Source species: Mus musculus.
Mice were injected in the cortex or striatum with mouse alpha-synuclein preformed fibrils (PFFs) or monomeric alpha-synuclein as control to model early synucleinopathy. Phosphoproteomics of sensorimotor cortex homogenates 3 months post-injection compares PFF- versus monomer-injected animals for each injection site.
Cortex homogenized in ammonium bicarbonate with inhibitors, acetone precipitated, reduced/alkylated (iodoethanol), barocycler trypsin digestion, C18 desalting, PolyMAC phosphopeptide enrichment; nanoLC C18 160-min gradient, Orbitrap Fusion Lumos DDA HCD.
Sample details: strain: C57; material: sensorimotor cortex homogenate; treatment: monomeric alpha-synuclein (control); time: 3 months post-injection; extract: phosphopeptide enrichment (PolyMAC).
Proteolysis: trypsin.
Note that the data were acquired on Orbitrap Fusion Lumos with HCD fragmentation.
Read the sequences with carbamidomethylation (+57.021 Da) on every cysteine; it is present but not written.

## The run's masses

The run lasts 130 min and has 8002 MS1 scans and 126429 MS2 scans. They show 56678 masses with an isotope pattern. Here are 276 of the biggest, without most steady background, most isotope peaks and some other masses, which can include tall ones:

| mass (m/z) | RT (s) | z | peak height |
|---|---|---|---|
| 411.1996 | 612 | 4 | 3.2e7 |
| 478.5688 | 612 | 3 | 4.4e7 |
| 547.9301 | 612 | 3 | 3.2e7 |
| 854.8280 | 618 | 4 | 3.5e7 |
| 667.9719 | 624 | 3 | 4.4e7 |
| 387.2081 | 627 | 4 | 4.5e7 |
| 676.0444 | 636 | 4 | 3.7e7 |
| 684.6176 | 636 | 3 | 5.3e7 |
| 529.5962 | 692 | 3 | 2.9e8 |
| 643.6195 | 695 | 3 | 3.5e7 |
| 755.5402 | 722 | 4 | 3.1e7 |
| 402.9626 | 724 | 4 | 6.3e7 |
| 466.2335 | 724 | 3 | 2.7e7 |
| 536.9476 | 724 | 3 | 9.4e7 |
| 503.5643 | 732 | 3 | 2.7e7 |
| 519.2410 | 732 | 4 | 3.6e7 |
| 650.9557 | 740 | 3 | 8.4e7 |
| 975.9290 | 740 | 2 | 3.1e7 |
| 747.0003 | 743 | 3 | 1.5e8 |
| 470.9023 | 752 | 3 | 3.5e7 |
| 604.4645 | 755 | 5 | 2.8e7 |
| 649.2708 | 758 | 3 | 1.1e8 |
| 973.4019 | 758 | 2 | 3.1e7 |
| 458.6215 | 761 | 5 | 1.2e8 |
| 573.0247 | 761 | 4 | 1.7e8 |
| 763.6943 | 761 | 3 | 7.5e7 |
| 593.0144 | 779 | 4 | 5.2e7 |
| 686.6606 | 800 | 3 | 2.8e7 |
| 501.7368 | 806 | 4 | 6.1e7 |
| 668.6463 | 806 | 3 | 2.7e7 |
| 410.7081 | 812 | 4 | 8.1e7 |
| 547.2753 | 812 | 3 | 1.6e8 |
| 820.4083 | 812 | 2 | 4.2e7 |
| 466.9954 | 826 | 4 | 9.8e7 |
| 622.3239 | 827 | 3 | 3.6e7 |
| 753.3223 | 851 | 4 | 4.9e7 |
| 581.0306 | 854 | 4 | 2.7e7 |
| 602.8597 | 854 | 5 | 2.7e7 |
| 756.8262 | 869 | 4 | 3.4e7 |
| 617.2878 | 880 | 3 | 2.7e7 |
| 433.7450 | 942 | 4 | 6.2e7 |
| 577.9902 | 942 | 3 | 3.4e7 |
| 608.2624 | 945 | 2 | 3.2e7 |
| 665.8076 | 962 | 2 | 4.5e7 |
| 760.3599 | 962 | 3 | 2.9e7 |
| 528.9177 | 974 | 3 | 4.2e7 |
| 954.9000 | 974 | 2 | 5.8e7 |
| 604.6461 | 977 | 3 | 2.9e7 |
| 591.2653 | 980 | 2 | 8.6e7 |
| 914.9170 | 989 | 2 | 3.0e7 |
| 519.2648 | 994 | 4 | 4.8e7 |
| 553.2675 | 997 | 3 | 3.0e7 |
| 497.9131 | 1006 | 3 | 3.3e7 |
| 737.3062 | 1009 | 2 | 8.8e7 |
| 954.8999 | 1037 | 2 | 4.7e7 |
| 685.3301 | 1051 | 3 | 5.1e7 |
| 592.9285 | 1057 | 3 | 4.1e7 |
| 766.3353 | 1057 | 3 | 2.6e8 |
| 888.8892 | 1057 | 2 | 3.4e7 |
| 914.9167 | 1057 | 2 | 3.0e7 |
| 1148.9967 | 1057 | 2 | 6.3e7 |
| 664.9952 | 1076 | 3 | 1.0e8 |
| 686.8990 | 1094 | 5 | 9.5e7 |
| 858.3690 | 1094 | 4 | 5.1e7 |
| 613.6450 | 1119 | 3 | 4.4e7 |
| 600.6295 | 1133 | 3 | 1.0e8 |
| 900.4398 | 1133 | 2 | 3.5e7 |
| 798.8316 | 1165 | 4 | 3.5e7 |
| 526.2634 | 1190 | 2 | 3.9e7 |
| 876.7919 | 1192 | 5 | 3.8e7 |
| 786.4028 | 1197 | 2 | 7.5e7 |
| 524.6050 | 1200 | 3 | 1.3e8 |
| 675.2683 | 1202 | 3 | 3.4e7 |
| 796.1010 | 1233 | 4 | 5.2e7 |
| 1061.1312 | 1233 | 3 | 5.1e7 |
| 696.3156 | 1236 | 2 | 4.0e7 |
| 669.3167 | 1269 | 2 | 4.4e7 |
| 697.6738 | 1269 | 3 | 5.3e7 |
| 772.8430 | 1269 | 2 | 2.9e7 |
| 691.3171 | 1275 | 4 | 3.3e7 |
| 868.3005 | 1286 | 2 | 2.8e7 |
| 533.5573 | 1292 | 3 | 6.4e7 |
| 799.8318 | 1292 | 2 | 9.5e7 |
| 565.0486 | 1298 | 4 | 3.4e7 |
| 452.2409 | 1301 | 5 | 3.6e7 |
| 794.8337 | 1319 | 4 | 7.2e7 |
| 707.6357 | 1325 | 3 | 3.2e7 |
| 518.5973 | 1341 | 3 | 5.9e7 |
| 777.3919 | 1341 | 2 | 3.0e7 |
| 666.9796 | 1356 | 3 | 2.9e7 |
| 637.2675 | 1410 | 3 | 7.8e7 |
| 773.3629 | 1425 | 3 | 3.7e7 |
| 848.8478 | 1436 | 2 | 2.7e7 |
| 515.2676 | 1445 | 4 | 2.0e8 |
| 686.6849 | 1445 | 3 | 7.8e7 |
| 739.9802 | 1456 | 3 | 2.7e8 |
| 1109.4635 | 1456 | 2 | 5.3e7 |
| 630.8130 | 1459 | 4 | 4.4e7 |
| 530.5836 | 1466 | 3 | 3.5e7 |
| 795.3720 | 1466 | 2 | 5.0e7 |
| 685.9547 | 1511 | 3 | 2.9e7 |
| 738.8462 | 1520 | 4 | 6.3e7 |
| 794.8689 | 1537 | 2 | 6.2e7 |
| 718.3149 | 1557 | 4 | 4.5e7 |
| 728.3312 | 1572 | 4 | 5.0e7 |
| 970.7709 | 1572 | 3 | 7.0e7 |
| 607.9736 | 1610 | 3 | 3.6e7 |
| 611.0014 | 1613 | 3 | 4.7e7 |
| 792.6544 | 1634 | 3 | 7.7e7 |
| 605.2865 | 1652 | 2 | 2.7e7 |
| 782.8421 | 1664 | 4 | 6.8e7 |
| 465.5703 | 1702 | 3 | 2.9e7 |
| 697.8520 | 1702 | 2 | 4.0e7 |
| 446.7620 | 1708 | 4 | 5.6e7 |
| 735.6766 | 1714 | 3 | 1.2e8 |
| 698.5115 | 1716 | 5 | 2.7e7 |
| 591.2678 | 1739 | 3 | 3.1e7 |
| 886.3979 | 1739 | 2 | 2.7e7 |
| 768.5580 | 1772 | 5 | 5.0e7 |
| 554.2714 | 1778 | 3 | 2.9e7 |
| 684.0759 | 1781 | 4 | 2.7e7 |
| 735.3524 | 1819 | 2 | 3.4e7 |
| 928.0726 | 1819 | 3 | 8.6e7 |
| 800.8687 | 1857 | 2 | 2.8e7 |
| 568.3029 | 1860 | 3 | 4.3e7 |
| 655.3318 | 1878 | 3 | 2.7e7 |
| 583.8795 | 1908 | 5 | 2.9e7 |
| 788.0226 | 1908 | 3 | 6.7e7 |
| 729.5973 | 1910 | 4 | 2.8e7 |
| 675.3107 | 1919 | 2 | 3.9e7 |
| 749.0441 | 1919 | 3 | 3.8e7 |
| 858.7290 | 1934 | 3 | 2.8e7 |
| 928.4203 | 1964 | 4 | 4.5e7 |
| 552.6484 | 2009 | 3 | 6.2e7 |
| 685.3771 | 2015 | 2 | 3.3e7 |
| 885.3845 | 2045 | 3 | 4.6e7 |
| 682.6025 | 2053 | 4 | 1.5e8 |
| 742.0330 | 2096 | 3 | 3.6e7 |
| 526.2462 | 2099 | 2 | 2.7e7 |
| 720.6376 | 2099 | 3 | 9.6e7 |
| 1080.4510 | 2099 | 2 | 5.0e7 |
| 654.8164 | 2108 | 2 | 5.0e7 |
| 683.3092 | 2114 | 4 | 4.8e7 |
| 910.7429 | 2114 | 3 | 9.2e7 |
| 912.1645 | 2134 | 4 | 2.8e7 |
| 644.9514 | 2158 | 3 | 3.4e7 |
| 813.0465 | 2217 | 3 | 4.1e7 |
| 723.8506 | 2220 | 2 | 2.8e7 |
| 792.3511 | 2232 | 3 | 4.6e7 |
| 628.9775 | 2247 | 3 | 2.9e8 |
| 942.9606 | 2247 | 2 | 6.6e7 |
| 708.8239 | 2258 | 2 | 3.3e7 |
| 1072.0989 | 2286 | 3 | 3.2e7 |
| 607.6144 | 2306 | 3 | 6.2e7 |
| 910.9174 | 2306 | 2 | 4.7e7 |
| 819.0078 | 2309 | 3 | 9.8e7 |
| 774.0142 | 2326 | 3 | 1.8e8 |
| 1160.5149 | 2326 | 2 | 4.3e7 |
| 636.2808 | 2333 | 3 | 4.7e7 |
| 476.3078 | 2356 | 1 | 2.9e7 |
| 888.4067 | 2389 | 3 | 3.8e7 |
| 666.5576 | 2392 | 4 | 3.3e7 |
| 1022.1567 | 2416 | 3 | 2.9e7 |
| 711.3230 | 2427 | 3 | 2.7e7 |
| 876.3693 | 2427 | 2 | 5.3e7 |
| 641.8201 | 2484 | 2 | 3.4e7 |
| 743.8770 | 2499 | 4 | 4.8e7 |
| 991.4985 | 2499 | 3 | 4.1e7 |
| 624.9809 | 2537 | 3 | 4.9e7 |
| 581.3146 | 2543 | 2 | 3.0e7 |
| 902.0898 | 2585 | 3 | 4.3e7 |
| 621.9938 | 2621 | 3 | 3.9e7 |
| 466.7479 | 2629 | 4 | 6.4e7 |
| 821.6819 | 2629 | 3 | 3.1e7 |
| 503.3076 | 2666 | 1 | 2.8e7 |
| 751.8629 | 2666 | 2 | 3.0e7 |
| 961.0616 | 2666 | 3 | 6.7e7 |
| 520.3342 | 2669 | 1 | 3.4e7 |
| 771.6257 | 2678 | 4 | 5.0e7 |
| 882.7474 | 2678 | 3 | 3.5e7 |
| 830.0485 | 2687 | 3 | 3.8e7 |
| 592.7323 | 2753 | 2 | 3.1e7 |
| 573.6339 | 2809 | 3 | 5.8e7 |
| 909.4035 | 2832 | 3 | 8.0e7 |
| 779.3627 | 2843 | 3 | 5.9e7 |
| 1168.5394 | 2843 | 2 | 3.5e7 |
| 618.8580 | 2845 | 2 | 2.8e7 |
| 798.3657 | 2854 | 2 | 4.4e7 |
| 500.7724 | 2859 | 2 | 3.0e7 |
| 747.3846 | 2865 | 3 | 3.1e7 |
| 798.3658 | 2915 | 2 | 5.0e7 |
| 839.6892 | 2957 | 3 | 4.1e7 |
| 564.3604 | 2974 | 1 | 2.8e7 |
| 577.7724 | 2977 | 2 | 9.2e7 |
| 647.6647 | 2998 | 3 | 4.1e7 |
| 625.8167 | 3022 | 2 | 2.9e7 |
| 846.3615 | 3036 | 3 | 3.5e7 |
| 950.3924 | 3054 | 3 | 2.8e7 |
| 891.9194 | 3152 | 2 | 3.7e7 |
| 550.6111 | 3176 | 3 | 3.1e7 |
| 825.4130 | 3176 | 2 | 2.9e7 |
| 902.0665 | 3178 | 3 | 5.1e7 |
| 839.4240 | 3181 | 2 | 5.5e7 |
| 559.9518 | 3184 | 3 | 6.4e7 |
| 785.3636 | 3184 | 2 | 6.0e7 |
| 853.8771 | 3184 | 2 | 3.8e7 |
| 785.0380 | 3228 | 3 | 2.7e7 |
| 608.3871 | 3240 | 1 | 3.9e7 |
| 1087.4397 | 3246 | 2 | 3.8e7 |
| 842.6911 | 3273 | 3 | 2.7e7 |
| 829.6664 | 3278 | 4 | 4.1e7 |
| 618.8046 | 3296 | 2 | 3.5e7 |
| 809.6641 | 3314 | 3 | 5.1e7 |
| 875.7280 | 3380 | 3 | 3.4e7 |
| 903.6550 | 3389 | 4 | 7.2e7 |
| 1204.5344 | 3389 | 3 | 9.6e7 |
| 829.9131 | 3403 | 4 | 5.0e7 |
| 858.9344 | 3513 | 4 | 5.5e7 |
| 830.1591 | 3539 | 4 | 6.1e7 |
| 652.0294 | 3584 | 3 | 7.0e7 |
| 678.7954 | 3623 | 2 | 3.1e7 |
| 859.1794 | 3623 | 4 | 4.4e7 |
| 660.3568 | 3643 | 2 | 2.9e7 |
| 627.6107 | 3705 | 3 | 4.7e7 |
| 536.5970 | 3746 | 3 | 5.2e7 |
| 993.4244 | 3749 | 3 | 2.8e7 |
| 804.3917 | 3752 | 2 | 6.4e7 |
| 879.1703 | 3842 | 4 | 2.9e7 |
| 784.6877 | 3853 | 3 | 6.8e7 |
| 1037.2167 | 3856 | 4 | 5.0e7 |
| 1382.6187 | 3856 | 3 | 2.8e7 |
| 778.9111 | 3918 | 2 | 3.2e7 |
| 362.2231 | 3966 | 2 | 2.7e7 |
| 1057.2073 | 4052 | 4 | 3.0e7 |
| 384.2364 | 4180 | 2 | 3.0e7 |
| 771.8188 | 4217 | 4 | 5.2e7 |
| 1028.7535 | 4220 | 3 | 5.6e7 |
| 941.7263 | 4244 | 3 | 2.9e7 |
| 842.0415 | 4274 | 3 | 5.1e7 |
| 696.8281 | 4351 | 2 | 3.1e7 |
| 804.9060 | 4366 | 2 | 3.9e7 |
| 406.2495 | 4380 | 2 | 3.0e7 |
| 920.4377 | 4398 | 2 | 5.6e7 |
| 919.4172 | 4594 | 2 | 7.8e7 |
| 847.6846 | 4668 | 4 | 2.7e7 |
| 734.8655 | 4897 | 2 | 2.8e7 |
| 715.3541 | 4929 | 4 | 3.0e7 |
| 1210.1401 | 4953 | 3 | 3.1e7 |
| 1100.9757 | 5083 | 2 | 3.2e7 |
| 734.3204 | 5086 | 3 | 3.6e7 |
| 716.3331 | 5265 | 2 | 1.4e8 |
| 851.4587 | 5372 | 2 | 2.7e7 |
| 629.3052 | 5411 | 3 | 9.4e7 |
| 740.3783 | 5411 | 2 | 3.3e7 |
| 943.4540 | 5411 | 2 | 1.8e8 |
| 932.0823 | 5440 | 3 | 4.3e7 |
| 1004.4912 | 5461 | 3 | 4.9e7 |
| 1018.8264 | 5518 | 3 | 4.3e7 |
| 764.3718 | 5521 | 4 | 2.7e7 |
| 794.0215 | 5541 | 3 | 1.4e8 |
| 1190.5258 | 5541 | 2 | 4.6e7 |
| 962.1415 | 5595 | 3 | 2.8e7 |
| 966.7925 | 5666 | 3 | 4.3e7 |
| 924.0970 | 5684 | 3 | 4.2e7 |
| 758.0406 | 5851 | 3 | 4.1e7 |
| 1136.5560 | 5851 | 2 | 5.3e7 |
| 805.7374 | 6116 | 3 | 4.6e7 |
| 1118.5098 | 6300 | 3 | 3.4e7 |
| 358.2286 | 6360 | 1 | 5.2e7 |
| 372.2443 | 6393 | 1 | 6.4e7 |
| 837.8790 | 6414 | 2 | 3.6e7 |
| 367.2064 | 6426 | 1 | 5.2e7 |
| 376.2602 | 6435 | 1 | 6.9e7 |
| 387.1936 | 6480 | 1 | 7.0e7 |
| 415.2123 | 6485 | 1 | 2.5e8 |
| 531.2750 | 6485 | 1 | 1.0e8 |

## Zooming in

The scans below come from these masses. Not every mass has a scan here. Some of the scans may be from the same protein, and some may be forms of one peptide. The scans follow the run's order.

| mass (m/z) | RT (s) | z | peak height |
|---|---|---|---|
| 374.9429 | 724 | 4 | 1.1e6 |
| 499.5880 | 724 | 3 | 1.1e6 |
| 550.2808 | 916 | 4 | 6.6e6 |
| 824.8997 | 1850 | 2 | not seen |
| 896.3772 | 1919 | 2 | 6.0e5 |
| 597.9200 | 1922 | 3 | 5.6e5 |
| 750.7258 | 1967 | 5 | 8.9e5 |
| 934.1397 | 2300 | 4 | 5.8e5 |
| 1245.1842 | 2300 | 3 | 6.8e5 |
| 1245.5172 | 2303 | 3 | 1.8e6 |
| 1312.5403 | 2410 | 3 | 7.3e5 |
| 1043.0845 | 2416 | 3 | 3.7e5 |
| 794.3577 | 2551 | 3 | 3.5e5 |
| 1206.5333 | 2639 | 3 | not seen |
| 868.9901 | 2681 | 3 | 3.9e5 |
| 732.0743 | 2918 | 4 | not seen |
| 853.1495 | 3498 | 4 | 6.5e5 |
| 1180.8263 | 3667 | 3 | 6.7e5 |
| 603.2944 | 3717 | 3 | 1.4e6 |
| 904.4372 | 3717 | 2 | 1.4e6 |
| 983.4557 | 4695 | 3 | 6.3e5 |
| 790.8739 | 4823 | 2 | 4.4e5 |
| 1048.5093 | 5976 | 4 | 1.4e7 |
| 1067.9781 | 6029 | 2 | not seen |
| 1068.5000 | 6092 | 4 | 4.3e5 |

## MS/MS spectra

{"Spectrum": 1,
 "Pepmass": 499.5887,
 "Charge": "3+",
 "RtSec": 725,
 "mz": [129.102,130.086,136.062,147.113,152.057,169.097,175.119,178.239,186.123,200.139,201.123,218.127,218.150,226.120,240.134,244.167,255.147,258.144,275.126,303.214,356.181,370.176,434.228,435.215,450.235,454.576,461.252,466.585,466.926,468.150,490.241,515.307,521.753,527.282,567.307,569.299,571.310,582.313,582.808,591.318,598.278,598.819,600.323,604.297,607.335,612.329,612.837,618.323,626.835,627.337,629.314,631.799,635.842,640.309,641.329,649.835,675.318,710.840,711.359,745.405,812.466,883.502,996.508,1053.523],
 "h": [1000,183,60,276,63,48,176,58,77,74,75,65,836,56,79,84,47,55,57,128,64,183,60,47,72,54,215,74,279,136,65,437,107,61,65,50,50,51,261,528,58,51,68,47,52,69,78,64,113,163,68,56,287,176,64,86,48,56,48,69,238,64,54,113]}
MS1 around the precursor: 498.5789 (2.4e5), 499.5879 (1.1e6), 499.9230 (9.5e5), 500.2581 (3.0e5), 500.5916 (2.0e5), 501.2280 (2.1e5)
Sequences that fit:
1. KGS[+79.9663]DKRPTLTDAK	99%
Source protein: Diacylglycerol kinase beta (Dgkb, Q6NS52)
Identified fragments: y1-H2O at 129.102, y1-NH3 at 130.086, y1 at 147.113, b2-NH3 at 169.097, b2 at 186.123, y2-H2O at 200.139, y2-NH3 at 201.123, y2 at 218.150, b3-H3PO4 at 255.147, b4-H3PO4 at 370.176, y4 at 434.228, precursor-H3PO4+++ at 466.926, b4 at 468.150, y9++ at 515.307, b11-H3PO4++ at 591.318, y11-H3PO4++ at 607.335, b12-H3PO4++ at 626.835, b12-H3PO4++ 13C at 627.337, b11-NH3++ at 631.799, y12-H3PO4++ at 635.842, b11++ at 640.309, y7 at 745.405, y8-H2O at 883.502

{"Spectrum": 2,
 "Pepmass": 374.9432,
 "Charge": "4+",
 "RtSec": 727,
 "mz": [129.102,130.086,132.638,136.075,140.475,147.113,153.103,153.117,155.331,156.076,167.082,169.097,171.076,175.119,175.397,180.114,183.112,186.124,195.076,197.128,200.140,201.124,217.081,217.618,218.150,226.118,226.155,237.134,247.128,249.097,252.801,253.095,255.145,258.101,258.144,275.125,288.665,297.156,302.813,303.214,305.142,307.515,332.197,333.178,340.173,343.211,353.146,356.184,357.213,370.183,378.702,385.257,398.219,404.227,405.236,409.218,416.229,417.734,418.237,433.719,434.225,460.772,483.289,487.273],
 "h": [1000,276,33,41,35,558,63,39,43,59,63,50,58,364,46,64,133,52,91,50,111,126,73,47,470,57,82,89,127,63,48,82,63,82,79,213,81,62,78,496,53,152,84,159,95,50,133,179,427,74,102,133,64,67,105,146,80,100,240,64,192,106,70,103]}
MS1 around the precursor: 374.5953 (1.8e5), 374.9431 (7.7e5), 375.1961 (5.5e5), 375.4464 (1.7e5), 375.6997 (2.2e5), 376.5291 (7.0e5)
Same neutral mass as scan 1, in a different charge state and at about the same time. Shared peaks include scan 1's b2, y1, y2 and y4.
Sequences that fit:
1. KGS[+79.9663]DKRPTLTDAK	65%
2. KGSDKRPT[+79.9663]LTDAK	30%
The peaks do not settle the modification site.
Source protein: Diacylglycerol kinase beta (Dgkb, Q6NS52)
Identified fragments (first sequence): y1-H2O at 129.102, y1-NH3 at 130.086, y1 at 147.113, b2-NH3 at 169.097, b2 at 186.124, y2-H2O at 200.140, y2-NH3 at 201.124, y4++ at 217.618, y2 at 218.150, b3-H3PO4 at 255.145, y3 at 333.178, y4 at 434.225

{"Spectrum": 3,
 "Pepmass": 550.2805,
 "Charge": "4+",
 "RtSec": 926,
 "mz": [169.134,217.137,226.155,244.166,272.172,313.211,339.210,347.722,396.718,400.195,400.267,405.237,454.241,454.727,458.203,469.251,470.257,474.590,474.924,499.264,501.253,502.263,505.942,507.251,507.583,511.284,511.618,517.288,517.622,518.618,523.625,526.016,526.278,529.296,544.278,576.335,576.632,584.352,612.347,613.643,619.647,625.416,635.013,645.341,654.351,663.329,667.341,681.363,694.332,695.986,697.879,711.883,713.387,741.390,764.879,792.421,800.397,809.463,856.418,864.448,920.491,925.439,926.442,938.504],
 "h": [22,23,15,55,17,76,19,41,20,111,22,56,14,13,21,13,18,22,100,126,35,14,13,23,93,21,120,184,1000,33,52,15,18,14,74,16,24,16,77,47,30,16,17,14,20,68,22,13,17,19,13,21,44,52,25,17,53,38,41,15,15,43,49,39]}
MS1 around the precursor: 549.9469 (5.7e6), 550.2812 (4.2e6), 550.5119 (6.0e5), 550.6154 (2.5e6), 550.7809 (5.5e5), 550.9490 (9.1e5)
Sequences that fit:
1. KPDQARTTSSADPTSPDLGPR isolated at M+1	30%
Source protein: Epidermal growth factor receptor kinase substrate 8-like protein 1 (Eps8l1, Q8R5F8), if the peptide is right
Identified fragments: b2 at 226.155, y2 at 272.172, y9++ at 470.257, y18+++ at 619.647, y6 at 654.351, y7 at 741.390, y17-NH3++ at 856.418, b18-NH3++ at 926.442

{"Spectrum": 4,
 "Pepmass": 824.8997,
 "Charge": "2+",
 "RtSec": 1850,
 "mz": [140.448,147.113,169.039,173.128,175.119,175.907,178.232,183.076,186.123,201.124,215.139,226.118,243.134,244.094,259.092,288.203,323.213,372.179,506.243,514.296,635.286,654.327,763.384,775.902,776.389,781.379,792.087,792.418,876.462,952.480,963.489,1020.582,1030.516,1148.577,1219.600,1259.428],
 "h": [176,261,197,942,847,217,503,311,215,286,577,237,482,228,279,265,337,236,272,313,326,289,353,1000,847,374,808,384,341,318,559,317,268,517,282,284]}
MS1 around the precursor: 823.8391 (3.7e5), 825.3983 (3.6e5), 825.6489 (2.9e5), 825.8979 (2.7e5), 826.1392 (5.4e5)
Sequences that fit:
1. LEEEGQSLKEEMAR	99%
Source protein: Glial fibrillary acidic protein (Gfap, P03995)
Identified fragments: y1 at 175.119, a2 at 215.139, b2 at 243.134, b3 at 372.179, y4 at 506.243, y5 at 635.286, y6 at 763.384, y7 at 876.462, y8 at 963.489, y10 at 1148.577

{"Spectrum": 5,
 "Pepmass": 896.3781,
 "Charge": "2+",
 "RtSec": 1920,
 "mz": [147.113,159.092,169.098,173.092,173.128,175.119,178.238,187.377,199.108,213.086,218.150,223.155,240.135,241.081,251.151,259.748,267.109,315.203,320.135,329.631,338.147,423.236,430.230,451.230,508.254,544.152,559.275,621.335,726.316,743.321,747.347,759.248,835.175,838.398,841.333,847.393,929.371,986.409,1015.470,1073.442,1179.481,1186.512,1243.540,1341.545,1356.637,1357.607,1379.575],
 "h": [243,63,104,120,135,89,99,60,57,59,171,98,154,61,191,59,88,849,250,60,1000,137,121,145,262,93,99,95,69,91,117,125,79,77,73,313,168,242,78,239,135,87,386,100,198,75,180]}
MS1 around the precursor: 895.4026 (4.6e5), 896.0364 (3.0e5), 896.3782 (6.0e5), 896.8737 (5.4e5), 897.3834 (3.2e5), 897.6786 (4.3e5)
Sequences that fit:
1. AEHLGLSGADS[+79.9663]DEDPAK	98%
Source protein: Protein cordon-bleu (Cobl, Q5NBX1)
Identified fragments: y1 at 147.113, internal-PA at 169.098, a2 at 173.092, internal-DP at 213.086, y2 at 218.150, internal-HL-CO at 223.155, internal-HL at 251.151, internal-EH at 267.109, y3 at 315.203, b3-H2O at 320.135, b3 at 338.147, a4 at 423.236, y4 at 430.230, b4 at 451.230, b5 at 508.254, y5 at 559.275, b6 at 621.335, y7-H3PO4 at 743.321, y15-H3PO4++ at 747.347, precursor-H3PO4++ at 847.393, y10-H3PO4 at 986.409, y11-H3PO4 at 1073.442, y12-H3PO4 at 1186.512, y13-H3PO4 at 1243.540, y14-H3PO4 at 1356.637, b14-H3PO4 at 1379.575

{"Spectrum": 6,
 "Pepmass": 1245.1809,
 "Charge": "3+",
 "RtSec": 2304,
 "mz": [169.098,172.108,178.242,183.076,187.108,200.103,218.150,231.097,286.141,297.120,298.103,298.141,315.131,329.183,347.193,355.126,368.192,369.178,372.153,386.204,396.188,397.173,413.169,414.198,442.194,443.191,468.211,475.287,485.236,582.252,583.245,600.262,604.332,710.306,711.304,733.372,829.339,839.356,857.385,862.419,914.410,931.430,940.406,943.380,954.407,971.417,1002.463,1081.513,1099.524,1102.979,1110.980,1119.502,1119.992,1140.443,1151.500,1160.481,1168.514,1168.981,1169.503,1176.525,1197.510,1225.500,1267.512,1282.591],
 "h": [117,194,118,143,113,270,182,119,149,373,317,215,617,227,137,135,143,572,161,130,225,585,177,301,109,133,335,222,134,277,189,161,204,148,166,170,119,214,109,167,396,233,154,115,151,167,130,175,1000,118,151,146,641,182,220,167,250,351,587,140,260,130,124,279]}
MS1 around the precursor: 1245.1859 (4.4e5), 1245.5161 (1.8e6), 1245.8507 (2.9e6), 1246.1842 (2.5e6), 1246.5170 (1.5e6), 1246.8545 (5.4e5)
Sequences that fit:
1. QADVADQQTTELPAENGETENQS[+79.9663]PAS[+79.9663]EEEKEAK	75%
2. QADVADQQTTELPAENGET[+79.9663]ENQSPAS[+79.9663]EEEKEAK	15%
The peaks do not settle the modification site.
Source protein: Non-histone chromosomal protein HMG-14 (Hmgn1, P18608)
Identified fragments (first sequence): internal-PA at 169.098, a2 at 172.108, b2-NH3 at 183.076, b2 at 200.103, y2 at 218.150, internal-TE at 231.097, internal-ADV at 286.141, b3-H2O at 297.120, b3-NH3 at 298.103, internal-PAE at 298.141, b3 at 315.131, y3-H2O at 329.183, y3 at 347.193, internal-DQQ at 372.153, a4 at 386.204, b4-H2O at 396.188, b4-NH3 at 397.173, b4 at 414.198, internal-ADQQ at 443.191, b5-NH3 at 468.211, y4 at 475.287, b5 at 485.236, b6-H2O at 582.252, b6 at 600.262, y5 at 604.332, b7-H2O at 710.306, y6 at 733.372, b8-NH3 at 839.356, y7 at 862.419, y8-H3PO4 at 931.430, b9-NH3 at 940.406, y10-H3PO4 at 1099.524, b11-H2O at 1169.503, y10 at 1197.510, b12-H2O at 1282.591

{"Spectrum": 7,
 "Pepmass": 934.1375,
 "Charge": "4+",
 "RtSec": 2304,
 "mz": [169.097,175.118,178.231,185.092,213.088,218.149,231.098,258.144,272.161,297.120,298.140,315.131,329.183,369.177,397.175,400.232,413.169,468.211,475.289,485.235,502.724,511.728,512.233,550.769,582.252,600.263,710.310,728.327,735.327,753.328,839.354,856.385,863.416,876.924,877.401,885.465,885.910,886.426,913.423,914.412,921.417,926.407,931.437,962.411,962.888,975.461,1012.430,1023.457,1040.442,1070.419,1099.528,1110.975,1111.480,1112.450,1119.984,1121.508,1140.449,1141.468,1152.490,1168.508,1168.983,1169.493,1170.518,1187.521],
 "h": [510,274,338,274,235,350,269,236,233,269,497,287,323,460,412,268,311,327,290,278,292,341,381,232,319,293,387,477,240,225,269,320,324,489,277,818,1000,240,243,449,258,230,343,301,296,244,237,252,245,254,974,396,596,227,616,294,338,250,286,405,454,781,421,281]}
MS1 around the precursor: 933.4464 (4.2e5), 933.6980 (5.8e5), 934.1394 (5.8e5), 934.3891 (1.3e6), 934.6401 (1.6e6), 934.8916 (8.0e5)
Sequences that fit:
1. QADVADQQTTELPAENGETENQS[+79.9663]PAS[+79.9663]EEEKEAK	80%
2. QADVADQQTTELPAENGET[+79.9663]ENQSPAS[+79.9663]EEEKEAK	10%
The peaks do not settle the modification site.
Source protein: Non-histone chromosomal protein HMG-14 (Hmgn1, P18608)
Identified fragments (first sequence): y2 at 218.149, b3-H2O at 297.120, internal-PAE at 298.140, b3 at 315.131, y3-H2O at 329.183, b4-NH3 at 397.175, b5-NH3 at 468.211, y4 at 475.289, b5 at 485.235, b6-H2O at 582.252, b6 at 600.263, b7-H2O at 710.310, b7 at 728.327, b8-NH3 at 839.354, b8 at 856.385, y8-H3PO4 at 931.437, y17-H3PO4++ at 962.888, y10-H3PO4 at 1099.528, b11-H2O at 1169.493, b11 at 1187.521

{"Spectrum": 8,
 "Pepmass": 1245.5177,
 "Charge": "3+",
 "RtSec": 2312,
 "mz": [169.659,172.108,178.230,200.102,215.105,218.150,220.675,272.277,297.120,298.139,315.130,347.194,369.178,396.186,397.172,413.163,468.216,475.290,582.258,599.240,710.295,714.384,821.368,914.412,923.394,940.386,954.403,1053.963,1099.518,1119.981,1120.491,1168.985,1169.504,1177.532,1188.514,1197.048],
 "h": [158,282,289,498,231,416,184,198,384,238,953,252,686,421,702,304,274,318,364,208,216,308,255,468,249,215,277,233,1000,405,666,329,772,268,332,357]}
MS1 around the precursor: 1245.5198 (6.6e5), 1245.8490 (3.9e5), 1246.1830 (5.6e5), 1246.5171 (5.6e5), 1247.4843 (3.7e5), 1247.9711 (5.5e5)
Sequences that fit:
1. QADVADQQTTELPAENGETENQS[+79.9663]PAS[+79.9663]EEEKEAK isolated at M+1	50%
Source protein: Non-histone chromosomal protein HMG-14 (Hmgn1, P18608), if the peptide is right
Identified fragments: a2 at 172.108, b2 at 200.102, y2 at 218.150, b3-H2O at 297.120, internal-PAE at 298.139, b3 at 315.130, y3 at 347.194, b4-H2O at 396.186, b4-NH3 at 397.172, b5-NH3 at 468.216, y4 at 475.290, b6-H2O at 582.258, b9-NH3 at 940.386, y10-H3PO4 at 1099.518, b11-H2O at 1169.504

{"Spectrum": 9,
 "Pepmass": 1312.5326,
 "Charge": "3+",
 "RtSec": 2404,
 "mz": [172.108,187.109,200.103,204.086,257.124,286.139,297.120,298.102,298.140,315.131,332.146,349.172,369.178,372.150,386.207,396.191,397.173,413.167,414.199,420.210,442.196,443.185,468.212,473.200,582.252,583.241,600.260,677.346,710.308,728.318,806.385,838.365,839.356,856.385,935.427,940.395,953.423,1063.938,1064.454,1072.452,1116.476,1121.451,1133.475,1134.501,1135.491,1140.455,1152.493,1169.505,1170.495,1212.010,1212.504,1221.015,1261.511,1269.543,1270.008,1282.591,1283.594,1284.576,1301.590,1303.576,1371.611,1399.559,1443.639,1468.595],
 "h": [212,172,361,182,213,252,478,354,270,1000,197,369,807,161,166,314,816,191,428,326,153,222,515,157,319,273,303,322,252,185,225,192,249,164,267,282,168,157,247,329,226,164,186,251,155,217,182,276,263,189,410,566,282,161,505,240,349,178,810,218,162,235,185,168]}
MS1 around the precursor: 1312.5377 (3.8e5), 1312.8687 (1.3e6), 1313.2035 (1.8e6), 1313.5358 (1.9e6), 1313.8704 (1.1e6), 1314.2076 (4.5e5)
Sequences that fit:
1. QADVADQQTTELPAENGETENQS[+79.9663]PAS[+79.9663]EEEKEAKSD	85%
Source protein: Non-histone chromosomal protein HMG-14 (Hmgn1, P18608)
Identified fragments: a2 at 172.108, b2 at 200.103, internal-QQ at 257.124, internal-ADV at 286.139, b3-H2O at 297.120, b3-NH3 at 298.102, internal-PAE at 298.140, b3 at 315.131, y3-NH3 at 332.146, y3 at 349.172, internal-DQQ at 372.150, b4-H2O at 396.191, b4-NH3 at 397.173, b4 at 414.199, y4 at 420.210, internal-ADQQ at 443.185, y8++ at 468.212, internal-DQQT at 473.200, b6-H2O at 582.252, b6-NH3 at 583.241, b6 at 600.260, y6 at 677.346, b7-H2O at 710.308, b7 at 728.318, y7 at 806.385, b8-H2O at 838.365, b8-NH3 at 839.356, b8 at 856.385, y8 at 935.427, b9-NH3 at 940.395, y19-H3PO4++ at 1063.938, y9 at 1064.454, y10-H3PO4 at 1133.475, b11-H2O at 1169.505, b11-NH3 at 1170.495, b12-H2O at 1282.591, b12-NH3 at 1283.594, y12-H3PO4 at 1301.590, y12 at 1399.559, y13-H3PO4 at 1468.595

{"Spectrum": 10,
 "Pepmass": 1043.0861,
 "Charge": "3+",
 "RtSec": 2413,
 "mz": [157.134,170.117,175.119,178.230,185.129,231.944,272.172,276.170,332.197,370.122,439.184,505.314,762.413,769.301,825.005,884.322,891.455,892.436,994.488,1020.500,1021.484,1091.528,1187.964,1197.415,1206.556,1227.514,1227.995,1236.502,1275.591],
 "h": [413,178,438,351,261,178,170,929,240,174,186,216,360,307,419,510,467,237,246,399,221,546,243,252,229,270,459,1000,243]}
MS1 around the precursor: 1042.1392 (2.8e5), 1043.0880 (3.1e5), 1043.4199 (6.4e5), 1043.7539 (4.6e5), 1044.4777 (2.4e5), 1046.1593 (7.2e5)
Sequences that fit:
1. ALFKPPEDS[+79.9663]QDDESDS[+79.9663]DAEEEQTTKR	45%
2. ALFKPPEDSQDDES[+79.9663]DS[+79.9663]DAEEEQTTKR	35%
3. ALFKPPEDS[+79.9663]QDDES[+79.9663]DSDAEEEQTTKR	10%
The peaks do not settle the modification site.
Source protein: THO complex subunit 5 homolog (Thoc5, Q8BKT7)
Identified fragments (first sequence): a2 at 157.134, y1 at 175.119, b2 at 185.129, b3 at 332.197, internal-PPED at 439.184, y4 at 505.314, y6 at 762.413, y7 at 891.455, y8 at 1020.500, y9 at 1091.528, y10 at 1206.556, y11-H3PO4 at 1275.591

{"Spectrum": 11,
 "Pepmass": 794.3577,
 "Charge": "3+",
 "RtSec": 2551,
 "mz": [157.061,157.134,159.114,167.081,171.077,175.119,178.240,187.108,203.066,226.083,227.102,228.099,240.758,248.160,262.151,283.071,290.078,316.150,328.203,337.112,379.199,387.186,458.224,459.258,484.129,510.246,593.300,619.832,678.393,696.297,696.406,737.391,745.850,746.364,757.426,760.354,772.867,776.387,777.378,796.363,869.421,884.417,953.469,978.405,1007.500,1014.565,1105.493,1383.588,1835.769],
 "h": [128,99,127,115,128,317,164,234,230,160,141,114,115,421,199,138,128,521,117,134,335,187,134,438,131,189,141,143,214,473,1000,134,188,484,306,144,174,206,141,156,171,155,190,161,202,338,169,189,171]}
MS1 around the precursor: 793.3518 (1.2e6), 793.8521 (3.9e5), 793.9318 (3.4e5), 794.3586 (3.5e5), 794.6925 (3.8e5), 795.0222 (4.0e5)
Sequences that fit:
1. SDIAAAQQSGM[+15.9949]SLSNS[+79.9663]KVMMTK	60%
2. SDIAAAQQSGM[+15.9949]SLS[+79.9663]NSKVMMTK	30%
The peaks do not settle the modification site.
Source protein: Septin 8 (Septin8, B1AQZ0)
Identified fragments (first sequence): b2 at 203.066, y2 at 248.160, b3 at 316.150, y3 at 379.199, b4 at 387.186, b5 at 458.224, y4 at 510.246, y9-H3PO4 at 1007.500, y16-NH3 at 1835.769

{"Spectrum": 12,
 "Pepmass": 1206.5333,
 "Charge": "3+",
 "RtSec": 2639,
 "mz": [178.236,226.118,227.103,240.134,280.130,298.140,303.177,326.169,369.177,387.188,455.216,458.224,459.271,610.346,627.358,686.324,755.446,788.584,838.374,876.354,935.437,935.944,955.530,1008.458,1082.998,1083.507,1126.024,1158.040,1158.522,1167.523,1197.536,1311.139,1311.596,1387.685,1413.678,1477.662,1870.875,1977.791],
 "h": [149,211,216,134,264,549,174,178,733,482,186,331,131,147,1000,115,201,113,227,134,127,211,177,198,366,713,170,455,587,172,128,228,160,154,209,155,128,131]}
Sequences that fit:
1. [+42.0106]-ATTAASSAS[+79.9663]EPEVEPQAGPEAEGEEDEAKPAGVQR	30%
2. [+42.0106]-ATTAASS[+79.9663]ASEPEVEPQAGPEAEGEEDEAKPAGVQR	20%
3. [+42.0106]-ATTAAS[+79.9663]SASEPEVEPQAGPEAEGEEDEAKPAGVQR	5%
The peaks do not settle the modification site.
Source protein: Spliceosome associated factor 3, U4/U6 recycling protein (Sart3, Q9JLI8), if the peptide is right
Identified fragments (first sequence): internal-PQ at 226.118, internal-EP at 227.103, b3-H2O at 298.140, y2 at 303.177, internal-PEV at 326.169, b4-H2O at 369.177, b4 at 387.188, internal-EPEV at 455.216, b5 at 458.224, y4 at 459.271, y6 at 627.358, y7 at 755.446, y9 at 955.530, y21++ at 1082.998, y21++ 13C at 1083.507

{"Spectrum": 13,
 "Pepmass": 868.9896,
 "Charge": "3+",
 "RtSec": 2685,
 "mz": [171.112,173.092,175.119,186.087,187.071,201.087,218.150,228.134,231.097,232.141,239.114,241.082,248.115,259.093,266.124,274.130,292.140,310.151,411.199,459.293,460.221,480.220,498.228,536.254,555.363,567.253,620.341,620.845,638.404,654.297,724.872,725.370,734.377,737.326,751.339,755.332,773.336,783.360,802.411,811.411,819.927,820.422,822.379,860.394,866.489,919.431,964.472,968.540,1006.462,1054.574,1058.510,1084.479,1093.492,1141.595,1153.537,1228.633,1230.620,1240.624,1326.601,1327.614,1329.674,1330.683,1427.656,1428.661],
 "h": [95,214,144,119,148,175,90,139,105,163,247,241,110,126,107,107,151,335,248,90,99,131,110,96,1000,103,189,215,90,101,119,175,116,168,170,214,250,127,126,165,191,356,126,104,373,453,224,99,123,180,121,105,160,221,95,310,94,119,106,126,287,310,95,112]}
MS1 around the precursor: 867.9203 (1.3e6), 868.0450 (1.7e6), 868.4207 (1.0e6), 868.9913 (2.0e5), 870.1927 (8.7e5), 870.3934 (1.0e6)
Sequences that fit:
1. ETCS[+79.9663]PVS[+79.9663]EGEEFSSPATNTCGAK	80%
2. ET[+79.9663]CS[+79.9663]PVSEGEEFSSPATNTCGAK	5%
The peaks do not settle the modification site.
Source protein: Solute carrier family 7 member 14 (Slc7a14, Q8BXR1)
Identified fragments (first sequence): y2 at 218.150, b2 at 231.097, y9++ at 460.221, y5 at 536.254, y7 at 751.339, y8 at 822.379, y9 at 919.431, y10 at 1006.462, y11 at 1093.492

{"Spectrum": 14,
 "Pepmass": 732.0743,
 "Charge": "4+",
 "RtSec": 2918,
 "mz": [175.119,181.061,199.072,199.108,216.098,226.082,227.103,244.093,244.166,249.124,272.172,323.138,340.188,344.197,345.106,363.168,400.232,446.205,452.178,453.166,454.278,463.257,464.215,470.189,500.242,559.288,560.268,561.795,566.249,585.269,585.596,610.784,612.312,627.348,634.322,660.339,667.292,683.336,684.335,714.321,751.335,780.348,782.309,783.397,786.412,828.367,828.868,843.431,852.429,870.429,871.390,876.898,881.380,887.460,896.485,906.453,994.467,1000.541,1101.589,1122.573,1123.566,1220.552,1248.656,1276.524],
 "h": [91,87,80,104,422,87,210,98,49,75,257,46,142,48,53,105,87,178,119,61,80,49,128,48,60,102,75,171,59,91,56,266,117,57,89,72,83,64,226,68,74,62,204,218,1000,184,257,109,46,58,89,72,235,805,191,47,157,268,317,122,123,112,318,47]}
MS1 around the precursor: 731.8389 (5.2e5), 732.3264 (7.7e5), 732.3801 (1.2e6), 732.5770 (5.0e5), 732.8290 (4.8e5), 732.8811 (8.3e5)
Sequences that fit:
1. KPPAFYNSTS[+79.9663]PPGPQFEESSHCPQR	35%
2. KPPAFY[+79.9663]NSTSPPGPQFEESSHCPQR	35%
3. KPPAFYNS[+79.9663]TSPPGPQFEESSHCPQR	10%
4. KPPAFYNST[+79.9663]SPPGPQFEESSHCPQR	5%
The peaks do not settle the modification site.
Source protein: Zinc finger CCCH domain-containing protein 6 (Zc3h6, Q8BYK8)
Identified fragments (first sequence): y1 at 175.119, y3 at 400.232, y4 at 560.268, y12++ at 751.335, y14++ at 828.367, y14++ 13C at 828.868, y7 at 871.390, y15++ at 876.898, b8-H2O at 887.460, y10 at 1276.524
Looks chimeric with: SQFTITPGSEQIR, 2+, precursor 732.38. Ions: b2 at 216.098, b3 at 363.168, b4 at 464.215, y7 at 786.412, y9 at 1000.541, y10 at 1101.589

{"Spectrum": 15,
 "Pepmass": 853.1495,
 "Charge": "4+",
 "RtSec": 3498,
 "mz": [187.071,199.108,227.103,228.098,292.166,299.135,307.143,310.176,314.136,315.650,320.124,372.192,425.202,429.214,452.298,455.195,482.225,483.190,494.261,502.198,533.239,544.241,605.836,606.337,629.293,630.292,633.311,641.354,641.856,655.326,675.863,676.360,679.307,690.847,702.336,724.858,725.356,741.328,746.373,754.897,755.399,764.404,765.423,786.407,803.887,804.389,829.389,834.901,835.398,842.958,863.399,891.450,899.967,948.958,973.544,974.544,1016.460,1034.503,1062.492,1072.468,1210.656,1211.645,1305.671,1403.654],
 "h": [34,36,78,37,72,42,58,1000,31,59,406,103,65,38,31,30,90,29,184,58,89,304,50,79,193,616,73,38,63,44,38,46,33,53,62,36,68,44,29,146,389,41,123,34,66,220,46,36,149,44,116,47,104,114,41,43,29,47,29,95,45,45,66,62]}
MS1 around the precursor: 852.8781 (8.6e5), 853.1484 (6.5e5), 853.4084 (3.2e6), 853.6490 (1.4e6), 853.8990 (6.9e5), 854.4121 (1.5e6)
Sequences that fit:
1. RLS[+79.9663]LTPDPEKGEPPALDPESQGGEAQPPECK	65%
2. RLSLT[+79.9663]PDPEKGEPPALDPESQGGEAQPPECK	20%
The peaks do not settle the modification site.
Source protein: FK506-binding protein 15 (Fkbp15, Q6P9Q6)
Identified fragments (first sequence): y2 at 307.143, internal-TPD at 314.136, y5++ at 315.650, b4-H3PO4 at 452.298, internal-PPALD at 494.261, y4 at 533.239, b11-NH3++ at 629.293, y5 at 630.292, b5-H2O at 633.311, b12++ at 702.336, y6-NH3 at 741.328, b7-H3PO4 at 765.423, y7 at 829.389, b15++ at 834.901, b7 at 863.399, b16++ at 891.450, b17-H3PO4++ at 899.967, b17++ at 948.958, y10 at 1072.468, b12-H3PO4 at 1305.671, b12 at 1403.654

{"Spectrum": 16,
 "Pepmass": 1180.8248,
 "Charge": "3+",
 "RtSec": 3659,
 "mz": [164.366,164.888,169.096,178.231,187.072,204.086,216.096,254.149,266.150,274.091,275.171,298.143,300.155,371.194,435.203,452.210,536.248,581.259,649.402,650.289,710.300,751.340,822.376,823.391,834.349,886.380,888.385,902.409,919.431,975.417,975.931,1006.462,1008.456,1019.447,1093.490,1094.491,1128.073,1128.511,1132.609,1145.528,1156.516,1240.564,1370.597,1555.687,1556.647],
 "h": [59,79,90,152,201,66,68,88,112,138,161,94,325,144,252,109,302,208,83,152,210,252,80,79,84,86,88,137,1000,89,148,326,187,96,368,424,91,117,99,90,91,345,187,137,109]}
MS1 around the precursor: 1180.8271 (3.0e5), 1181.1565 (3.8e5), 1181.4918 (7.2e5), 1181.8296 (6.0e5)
Sequences that fit:
1. EGILADCEKETCS[+79.9663]PVSEGEEFSSPATNTCGAK	85%
2. EGILADCEKET[+79.9663]CSPVSEGEEFSSPATNTCGAK	10%
3. EGILADCEKETCSPVS[+79.9663]EGEEFSSPATNTCGAK	5%
The peaks do not settle the modification site.
Source protein: Solute carrier family 7 member 14 (Slc7a14, Q8BXR1)
Identified fragments (first sequence): internal-PA at 169.096, b2 at 187.072, internal-TN at 216.096, y3 at 275.171, b3 at 300.155, y4 at 435.203, y5 at 536.248, y6 at 650.289, y7 at 751.340, y8 at 822.376, y16-NH3++ at 834.349, y17++ at 886.380, b8 at 888.385, y9-NH3 at 902.409, y9 at 919.431, y19-NH3++ at 975.931, y10 at 1006.462, y11 at 1093.490, y11 13C at 1094.491, b10 at 1145.528, y12 at 1240.564, y15 at 1555.687

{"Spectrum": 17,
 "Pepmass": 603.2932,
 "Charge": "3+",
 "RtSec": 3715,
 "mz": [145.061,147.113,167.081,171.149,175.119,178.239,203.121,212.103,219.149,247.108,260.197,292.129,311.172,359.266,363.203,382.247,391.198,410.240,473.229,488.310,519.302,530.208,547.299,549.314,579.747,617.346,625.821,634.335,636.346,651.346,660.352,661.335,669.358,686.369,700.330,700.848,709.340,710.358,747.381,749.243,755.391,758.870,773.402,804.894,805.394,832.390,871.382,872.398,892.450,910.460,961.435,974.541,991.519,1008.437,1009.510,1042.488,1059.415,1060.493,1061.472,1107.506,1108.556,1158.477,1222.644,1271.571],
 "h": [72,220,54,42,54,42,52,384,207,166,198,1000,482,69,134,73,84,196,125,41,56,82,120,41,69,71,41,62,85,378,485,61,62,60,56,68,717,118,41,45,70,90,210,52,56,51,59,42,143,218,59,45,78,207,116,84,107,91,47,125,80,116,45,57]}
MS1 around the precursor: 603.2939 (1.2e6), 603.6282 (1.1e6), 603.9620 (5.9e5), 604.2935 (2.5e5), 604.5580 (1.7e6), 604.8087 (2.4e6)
Sequences that fit:
1. SGFVPNVVHSS[+79.9663]EEVIK	80%
2. SGFVPNVVHS[+79.9663]SEEVIK	20%
The peaks do not settle the modification site.
Source protein: Ras-related protein Rab-39B (Rab39b, Q8BHC1)
Identified fragments (first sequence): b2 at 145.061, y1 at 147.113, internal-PN at 212.103, y2 at 260.197, b3 at 292.129, internal-VPN at 311.172, y3 at 359.266, a4 at 363.203, b4 at 391.198, internal-VPNV at 410.240, y4 at 488.310, internal-PNVVH at 547.299, y5 at 617.346, internal-PNVVHS at 634.335, y12-H3PO4++ at 660.352, y6-H3PO4 at 686.369, y12-H2O++ at 700.330, y12++ at 709.340, y13++ at 758.870, y7-H3PO4 at 773.402, y7 at 871.382, y8-H3PO4 at 910.460, y8 at 1008.437, y9 at 1107.506, y11-H3PO4 at 1222.644

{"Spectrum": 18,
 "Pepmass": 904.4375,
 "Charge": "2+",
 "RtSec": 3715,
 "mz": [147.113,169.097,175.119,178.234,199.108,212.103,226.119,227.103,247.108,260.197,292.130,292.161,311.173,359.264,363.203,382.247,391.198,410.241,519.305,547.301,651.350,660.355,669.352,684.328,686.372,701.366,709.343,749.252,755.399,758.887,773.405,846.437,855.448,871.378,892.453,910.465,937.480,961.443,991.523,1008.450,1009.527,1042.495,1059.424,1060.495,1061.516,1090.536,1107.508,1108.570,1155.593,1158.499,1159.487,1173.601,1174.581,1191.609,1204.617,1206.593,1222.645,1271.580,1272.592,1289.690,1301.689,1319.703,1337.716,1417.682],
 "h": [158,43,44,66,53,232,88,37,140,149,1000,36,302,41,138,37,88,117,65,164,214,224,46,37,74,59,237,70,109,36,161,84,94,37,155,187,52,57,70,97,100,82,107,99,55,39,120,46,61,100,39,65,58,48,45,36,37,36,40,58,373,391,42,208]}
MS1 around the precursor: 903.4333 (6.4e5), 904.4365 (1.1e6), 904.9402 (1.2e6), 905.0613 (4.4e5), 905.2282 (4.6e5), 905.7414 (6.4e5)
Sequences that fit:
1. SGFVPNVVHSS[+79.9663]EEVIK	85%
2. SGFVPNVVHS[+79.9663]SEEVIK	10%
The peaks do not settle the modification site.
Source protein: Ras-related protein Rab-39B (Rab39b, Q8BHC1)
Identified fragments (first sequence): y1 at 147.113, internal-PN at 212.103, y2 at 260.197, b3 at 292.130, internal-VPN at 311.173, y3 at 359.264, a4 at 363.203, b4 at 391.198, internal-VPNV at 410.241, internal-PNVVH at 547.301, y12-H3PO4++ at 660.355, b7-NH3 at 684.328, y6-H3PO4 at 686.372, b7 at 701.366, y12++ at 709.343, y13++ at 758.887, y7-H3PO4 at 773.405, precursor-H3PO4++ at 855.448, y7 at 871.378, y8-H3PO4 at 910.465, b9 at 937.480, y8 at 1008.450, y9-H3PO4 at 1009.527, y9 at 1107.508, y10 at 1206.593, y11-H3PO4 at 1222.645, y12-H3PO4 at 1319.703, y12 at 1417.682

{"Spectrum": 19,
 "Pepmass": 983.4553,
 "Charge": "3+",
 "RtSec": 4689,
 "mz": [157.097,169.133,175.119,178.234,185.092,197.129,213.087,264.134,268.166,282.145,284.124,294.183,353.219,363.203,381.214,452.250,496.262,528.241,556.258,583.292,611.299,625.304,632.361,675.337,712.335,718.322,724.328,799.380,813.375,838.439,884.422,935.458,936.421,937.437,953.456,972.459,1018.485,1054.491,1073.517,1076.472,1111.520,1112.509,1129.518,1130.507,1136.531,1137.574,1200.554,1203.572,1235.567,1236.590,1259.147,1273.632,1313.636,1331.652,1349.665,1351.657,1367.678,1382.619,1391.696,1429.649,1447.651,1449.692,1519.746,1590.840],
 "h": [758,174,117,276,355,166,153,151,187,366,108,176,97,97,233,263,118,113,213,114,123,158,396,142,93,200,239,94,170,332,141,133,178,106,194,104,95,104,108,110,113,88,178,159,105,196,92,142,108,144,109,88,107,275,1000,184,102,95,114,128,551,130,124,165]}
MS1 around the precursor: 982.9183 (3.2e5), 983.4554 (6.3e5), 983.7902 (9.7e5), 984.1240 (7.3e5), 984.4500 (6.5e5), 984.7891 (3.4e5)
Sequences that fit:
1. SPPVAMETASTGMAAVPDALDHS[+79.9663]PSSTLK	95%
Source protein: Reticulon-1 (Rtn1, Q8K0T0)
Identified fragments: a2 at 157.097, internal-PV-CO at 169.133, b2 at 185.092, internal-PV at 197.129, internal-PD at 213.087, b3-H2O at 264.134, internal-PVA at 268.166, b3 at 282.145, internal-PDA at 284.124, internal-PPV at 294.183, a4 at 353.219, b4-H2O at 363.203, b4 at 381.214, b5 at 452.250, internal-PPVAM at 496.262, b6 at 583.292, internal-PPVAME at 625.304, y6 at 632.361, y13-H3PO4++ at 675.337, b7 at 712.335, y13++ at 724.328, b8 at 813.375, y8-H3PO4 at 838.439, b9 at 884.422, y8 at 936.421, b11-H2O at 1054.491, b12-H2O at 1111.520, b12 at 1129.518, y11 at 1235.567, y13-H3PO4 at 1349.665, y13-H2O at 1429.649, y13 at 1447.651

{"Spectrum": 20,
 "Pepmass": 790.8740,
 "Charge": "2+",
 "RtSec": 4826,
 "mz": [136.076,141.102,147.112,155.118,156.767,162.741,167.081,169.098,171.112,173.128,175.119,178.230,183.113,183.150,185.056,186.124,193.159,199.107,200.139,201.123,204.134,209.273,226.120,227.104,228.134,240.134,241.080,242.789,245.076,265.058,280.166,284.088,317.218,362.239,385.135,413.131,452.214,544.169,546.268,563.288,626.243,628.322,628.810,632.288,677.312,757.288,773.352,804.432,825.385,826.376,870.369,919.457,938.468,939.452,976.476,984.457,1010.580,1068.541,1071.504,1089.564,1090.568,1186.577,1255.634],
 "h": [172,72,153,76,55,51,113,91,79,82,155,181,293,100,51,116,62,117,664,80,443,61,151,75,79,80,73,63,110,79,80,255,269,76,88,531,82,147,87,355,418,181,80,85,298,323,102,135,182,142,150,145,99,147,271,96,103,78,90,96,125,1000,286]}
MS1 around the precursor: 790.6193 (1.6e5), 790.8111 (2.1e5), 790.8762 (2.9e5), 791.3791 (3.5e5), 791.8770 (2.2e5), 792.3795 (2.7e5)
Sequences that fit:
1. NLPS[+79.9663]LGDNEMLIGK	99%
Source protein: Solute carrier family 7 member 14 (Slc7a14, Q8BXR1)
Identified fragments: y1 at 147.112, y2-H2O at 186.124, a2 at 200.139, y2 at 204.134, b2 at 228.134, y3 at 317.218, y12-H3PO4++ at 628.322, y12++ at 677.312, y7 at 804.432, y8 at 919.457, y9 at 976.476, y10 at 1089.564, y10 13C at 1090.568, y12-H3PO4 at 1255.634

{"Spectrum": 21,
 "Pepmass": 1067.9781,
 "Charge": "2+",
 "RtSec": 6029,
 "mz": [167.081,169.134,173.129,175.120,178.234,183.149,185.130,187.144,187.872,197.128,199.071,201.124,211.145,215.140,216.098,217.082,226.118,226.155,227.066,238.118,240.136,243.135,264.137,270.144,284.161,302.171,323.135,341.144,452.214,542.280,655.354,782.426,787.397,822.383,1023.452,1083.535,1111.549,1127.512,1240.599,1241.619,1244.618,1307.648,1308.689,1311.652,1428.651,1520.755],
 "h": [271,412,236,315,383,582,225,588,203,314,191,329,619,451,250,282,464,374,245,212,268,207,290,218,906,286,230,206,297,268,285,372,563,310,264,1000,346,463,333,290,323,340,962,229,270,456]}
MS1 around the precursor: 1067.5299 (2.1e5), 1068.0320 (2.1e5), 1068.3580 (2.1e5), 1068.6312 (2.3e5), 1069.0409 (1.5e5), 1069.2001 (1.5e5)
Sequences that fit:
1. VPSTET[+79.9663]EALASNLMGMFEK	40%
2. VPST[+79.9663]ETEALASNLMGMFEK	35%
3. VPS[+79.9663]TETEALASNLMGMFEK	15%
The peaks do not settle the modification site.
Source protein: Rab GDP dissociation inhibitor alpha (Gdi1, P50396)
Identified fragments (first sequence): a2 at 169.134, b2 at 197.128, b3 at 284.161, y10 at 1127.512, y11 at 1240.599, y12 at 1311.652

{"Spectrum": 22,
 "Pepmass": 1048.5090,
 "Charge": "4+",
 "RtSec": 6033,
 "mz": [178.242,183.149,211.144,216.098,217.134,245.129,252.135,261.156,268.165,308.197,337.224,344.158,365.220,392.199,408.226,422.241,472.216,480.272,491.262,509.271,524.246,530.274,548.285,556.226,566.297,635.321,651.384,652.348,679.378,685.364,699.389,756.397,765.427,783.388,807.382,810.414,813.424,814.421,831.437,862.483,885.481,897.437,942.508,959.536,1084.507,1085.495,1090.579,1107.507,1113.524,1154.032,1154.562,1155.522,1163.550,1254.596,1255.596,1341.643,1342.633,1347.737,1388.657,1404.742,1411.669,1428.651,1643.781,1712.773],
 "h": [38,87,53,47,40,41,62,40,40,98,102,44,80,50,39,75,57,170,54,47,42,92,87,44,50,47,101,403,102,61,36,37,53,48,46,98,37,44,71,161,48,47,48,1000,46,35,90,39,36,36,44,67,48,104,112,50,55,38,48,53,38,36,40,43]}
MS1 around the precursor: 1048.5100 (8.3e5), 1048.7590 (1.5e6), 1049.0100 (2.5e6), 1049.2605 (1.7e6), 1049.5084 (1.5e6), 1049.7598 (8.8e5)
Sequences that fit:
1. SQQQKPEEEAVSSSQS[+79.9663]PTATEIPGPLGSGLMPPLPFFNK	65%
2. SQQQKPEEEAVSSS[+79.9663]QSPTATEIPGPLGSGLMPPLPFFNK	15%
3. SQQQKPEEEAVSS[+79.9663]SQSPTATEIPGPLGSGLMPPLPFFNK	5%
4. SQQQKPEEEAVSSSQSPTAT[+79.9663]EIPGPLGSGLMPPLPFFNK	5%
The peaks do not settle the modification site.
Source protein: Reticulon-1 (Rtn1, Q8K0T0)
Identified fragments (first sequence): internal-IP-CO at 183.149, internal-IP at 211.144, b2 at 216.098, internal-PF-CO at 217.134, internal-PF at 245.129, internal-PGP at 252.135, y2 at 261.156, internal-IPG at 268.165, internal-PPL at 308.197, b3 at 344.158, internal-IPGP at 365.220, internal-PFF at 392.199, y3 at 408.226, internal-PGPLG at 422.241, b4 at 472.216, y8++ at 480.272, internal-PGPLGS at 509.271, internal-PEEEA at 556.226, y5-NH3 at 635.321, y5 at 652.348, internal-PPLPFF at 699.389, y6 at 765.427, y7 at 862.483, y8-NH3 at 942.508, y8 at 959.536, b9 at 1084.507, y9 at 1090.579, b10 at 1155.522, b11 at 1254.596, b11 13C at 1255.596, b12 at 1341.643, y12 at 1347.737, y13 at 1404.742, b13 at 1428.651, b15 at 1643.781, b16-H3PO4 at 1712.773

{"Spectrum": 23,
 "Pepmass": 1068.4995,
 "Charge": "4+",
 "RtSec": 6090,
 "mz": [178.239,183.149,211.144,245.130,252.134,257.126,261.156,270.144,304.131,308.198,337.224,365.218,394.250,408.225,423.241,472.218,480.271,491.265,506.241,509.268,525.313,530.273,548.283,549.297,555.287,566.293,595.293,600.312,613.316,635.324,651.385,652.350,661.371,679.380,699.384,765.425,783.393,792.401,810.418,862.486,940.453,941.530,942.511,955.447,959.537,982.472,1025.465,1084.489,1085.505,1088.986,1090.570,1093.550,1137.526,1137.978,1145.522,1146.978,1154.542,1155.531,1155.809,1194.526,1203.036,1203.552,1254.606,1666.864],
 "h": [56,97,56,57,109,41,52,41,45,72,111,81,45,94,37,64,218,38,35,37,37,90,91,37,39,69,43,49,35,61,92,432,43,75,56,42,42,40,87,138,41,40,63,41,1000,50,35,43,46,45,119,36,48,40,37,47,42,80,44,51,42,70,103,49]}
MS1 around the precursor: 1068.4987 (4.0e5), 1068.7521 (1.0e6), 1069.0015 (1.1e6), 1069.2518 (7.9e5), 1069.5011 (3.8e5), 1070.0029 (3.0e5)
Sequences that fit:
1. SQQQKPEEEAVSSSQS[+79.9663]PTATEIPGPLGS[+79.9663]GLMPPLPFFNK	20%
2. SQQQKPEEEAVSS[+79.9663]SQS[+79.9663]PTATEIPGPLGSGLMPPLPFFNK	10%
3. SQQQKPEEEAVS[+79.9663]SSQS[+79.9663]PTATEIPGPLGSGLMPPLPFFNK	10%
4. SQQQKPEEEAVSSS[+79.9663]QS[+79.9663]PTATEIPGPLGSGLMPPLPFFNK	10%
The peaks do not settle the modification site.
Source protein: Reticulon-1 (Rtn1, Q8K0T0), if the peptide is right
Identified fragments (first sequence): internal-IP-CO at 183.149, internal-IP at 211.144, internal-LM at 245.130, internal-PGP at 252.134, internal-QQ at 257.126, y2 at 261.156, internal-PTA at 270.144, internal-PPL at 308.198, internal-IPGP at 365.218, y3 at 408.225, b4 at 472.218, y8++ at 480.271, internal-PFFN at 506.241, y4 at 555.287, b5 at 600.312, internal-PTATEI at 613.316, y5-NH3 at 635.324, y5 at 652.350, internal-PPLPFF at 699.384, y6 at 765.425, y7 at 862.486, y8-NH3 at 942.511, b8 at 955.447, y8 at 959.537, b9 at 1084.489, y9 at 1090.570, b10-H2O at 1137.526, b21-NH3++ at 1146.978, b10 at 1155.531, b22-H2O++ at 1203.036, b11 at 1254.606

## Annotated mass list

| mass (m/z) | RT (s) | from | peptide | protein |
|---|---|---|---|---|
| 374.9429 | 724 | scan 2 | KGS[+79.9663]DKRPTLTDAK (site uncertain) | Dgkb |
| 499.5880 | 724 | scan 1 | KGS[+79.9663]DKRPTLTDAK | Dgkb |
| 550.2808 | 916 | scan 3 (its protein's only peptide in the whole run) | KPDQARTTSSADPTSPDLGPR isolated at M+1 (only a guess) | Eps8l1, if the peptide is right (rests on one peptide) |
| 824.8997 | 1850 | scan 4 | LEEEGQSLKEEMAR | Gfap |
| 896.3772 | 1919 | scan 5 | AEHLGLSGADS[+79.9663]DEDPAK | Cobl |
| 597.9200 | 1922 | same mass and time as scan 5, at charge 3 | AEHLGLSGADS[+79.9663]DEDPAK | Cobl |
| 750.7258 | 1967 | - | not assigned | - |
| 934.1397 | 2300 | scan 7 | QADVADQQTTELPAENGETENQS[+79.9663]PAS[+79.9663]EEEKEAK (site uncertain) | Hmgn1 |
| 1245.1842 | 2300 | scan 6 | QADVADQQTTELPAENGETENQS[+79.9663]PAS[+79.9663]EEEKEAK (site uncertain) | Hmgn1 |
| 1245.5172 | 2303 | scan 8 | QADVADQQTTELPAENGETENQS[+79.9663]PAS[+79.9663]EEEKEAK isolated at M+1 (uncertain) | Hmgn1, if the peptide is right |
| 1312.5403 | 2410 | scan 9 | QADVADQQTTELPAENGETENQS[+79.9663]PAS[+79.9663]EEEKEAKSD | Hmgn1 |
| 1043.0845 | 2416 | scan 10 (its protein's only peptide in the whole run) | ALFKPPEDS[+79.9663]QDDESDS[+79.9663]DAEEEQTTKR (site uncertain) | Thoc5 (rests on one peptide) |
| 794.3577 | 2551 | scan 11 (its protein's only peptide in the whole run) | SDIAAAQQSGM[+15.9949]SLSNS[+79.9663]KVMMTK (site uncertain) | Septin8 (rests on one peptide) |
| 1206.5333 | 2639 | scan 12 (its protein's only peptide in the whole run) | [+42.0106]-ATTAASSAS[+79.9663]EPEVEPQAGPEAEGEEDEAKPAGVQR (only a guess) | Sart3, if the peptide is right (rests on one peptide) |
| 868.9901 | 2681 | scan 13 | ETCS[+79.9663]PVS[+79.9663]EGEEFSSPATNTCGAK (site uncertain) | Slc7a14 |
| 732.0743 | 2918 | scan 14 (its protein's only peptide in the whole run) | KPPAFYNSTS[+79.9663]PPGPQFEESSHCPQR (site uncertain) | Zc3h6 (rests on one peptide) |
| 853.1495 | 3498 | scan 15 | RLS[+79.9663]LTPDPEKGEPPALDPESQGGEAQPPECK (site uncertain) | Fkbp15 |
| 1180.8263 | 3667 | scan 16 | EGILADCEKETCS[+79.9663]PVSEGEEFSSPATNTCGAK (site uncertain) | Slc7a14 |
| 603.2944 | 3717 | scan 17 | SGFVPNVVHSS[+79.9663]EEVIK (site uncertain) | Rab39b |
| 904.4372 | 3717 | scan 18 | SGFVPNVVHSS[+79.9663]EEVIK (site uncertain) | Rab39b |
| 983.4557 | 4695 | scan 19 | SPPVAMETASTGMAAVPDALDHS[+79.9663]PSSTLK | Rtn1 |
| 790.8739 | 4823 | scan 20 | NLPS[+79.9663]LGDNEMLIGK | Slc7a14 |
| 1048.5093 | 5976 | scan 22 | SQQQKPEEEAVSSSQS[+79.9663]PTATEIPGPLGSGLMPPLPFFNK (site uncertain) | Rtn1 |
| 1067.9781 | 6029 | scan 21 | VPSTET[+79.9663]EALASNLMGMFEK (site uncertain) | Gdi1 |
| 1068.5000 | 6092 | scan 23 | SQQQKPEEEAVSSSQS[+79.9663]PTATEIPGPLGS[+79.9663]GLMPPLPFFNK (only a guess) | Rtn1, if the peptide is right |

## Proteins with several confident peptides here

- Scans 6, 7 and 9: 2 peptides of Non-histone chromosomal protein HMG-14 (Hmgn1, P18608). These scans cover residues 62-96 of its 96 residues. Scan 8 may belong here too.
- Scans 13, 16 and 20: 3 peptides of Solute carrier family 7 member 14 (Slc7a14, Q8BXR1). These scans cover residues 453-498 of its 771 residues.
- Scans 19 and 22: 2 peptides of Reticulon-1 (Rtn1, Q8K0T0). These scans cover residues 70-98 and 552-590 of its 780 residues. Scan 23 may belong here too.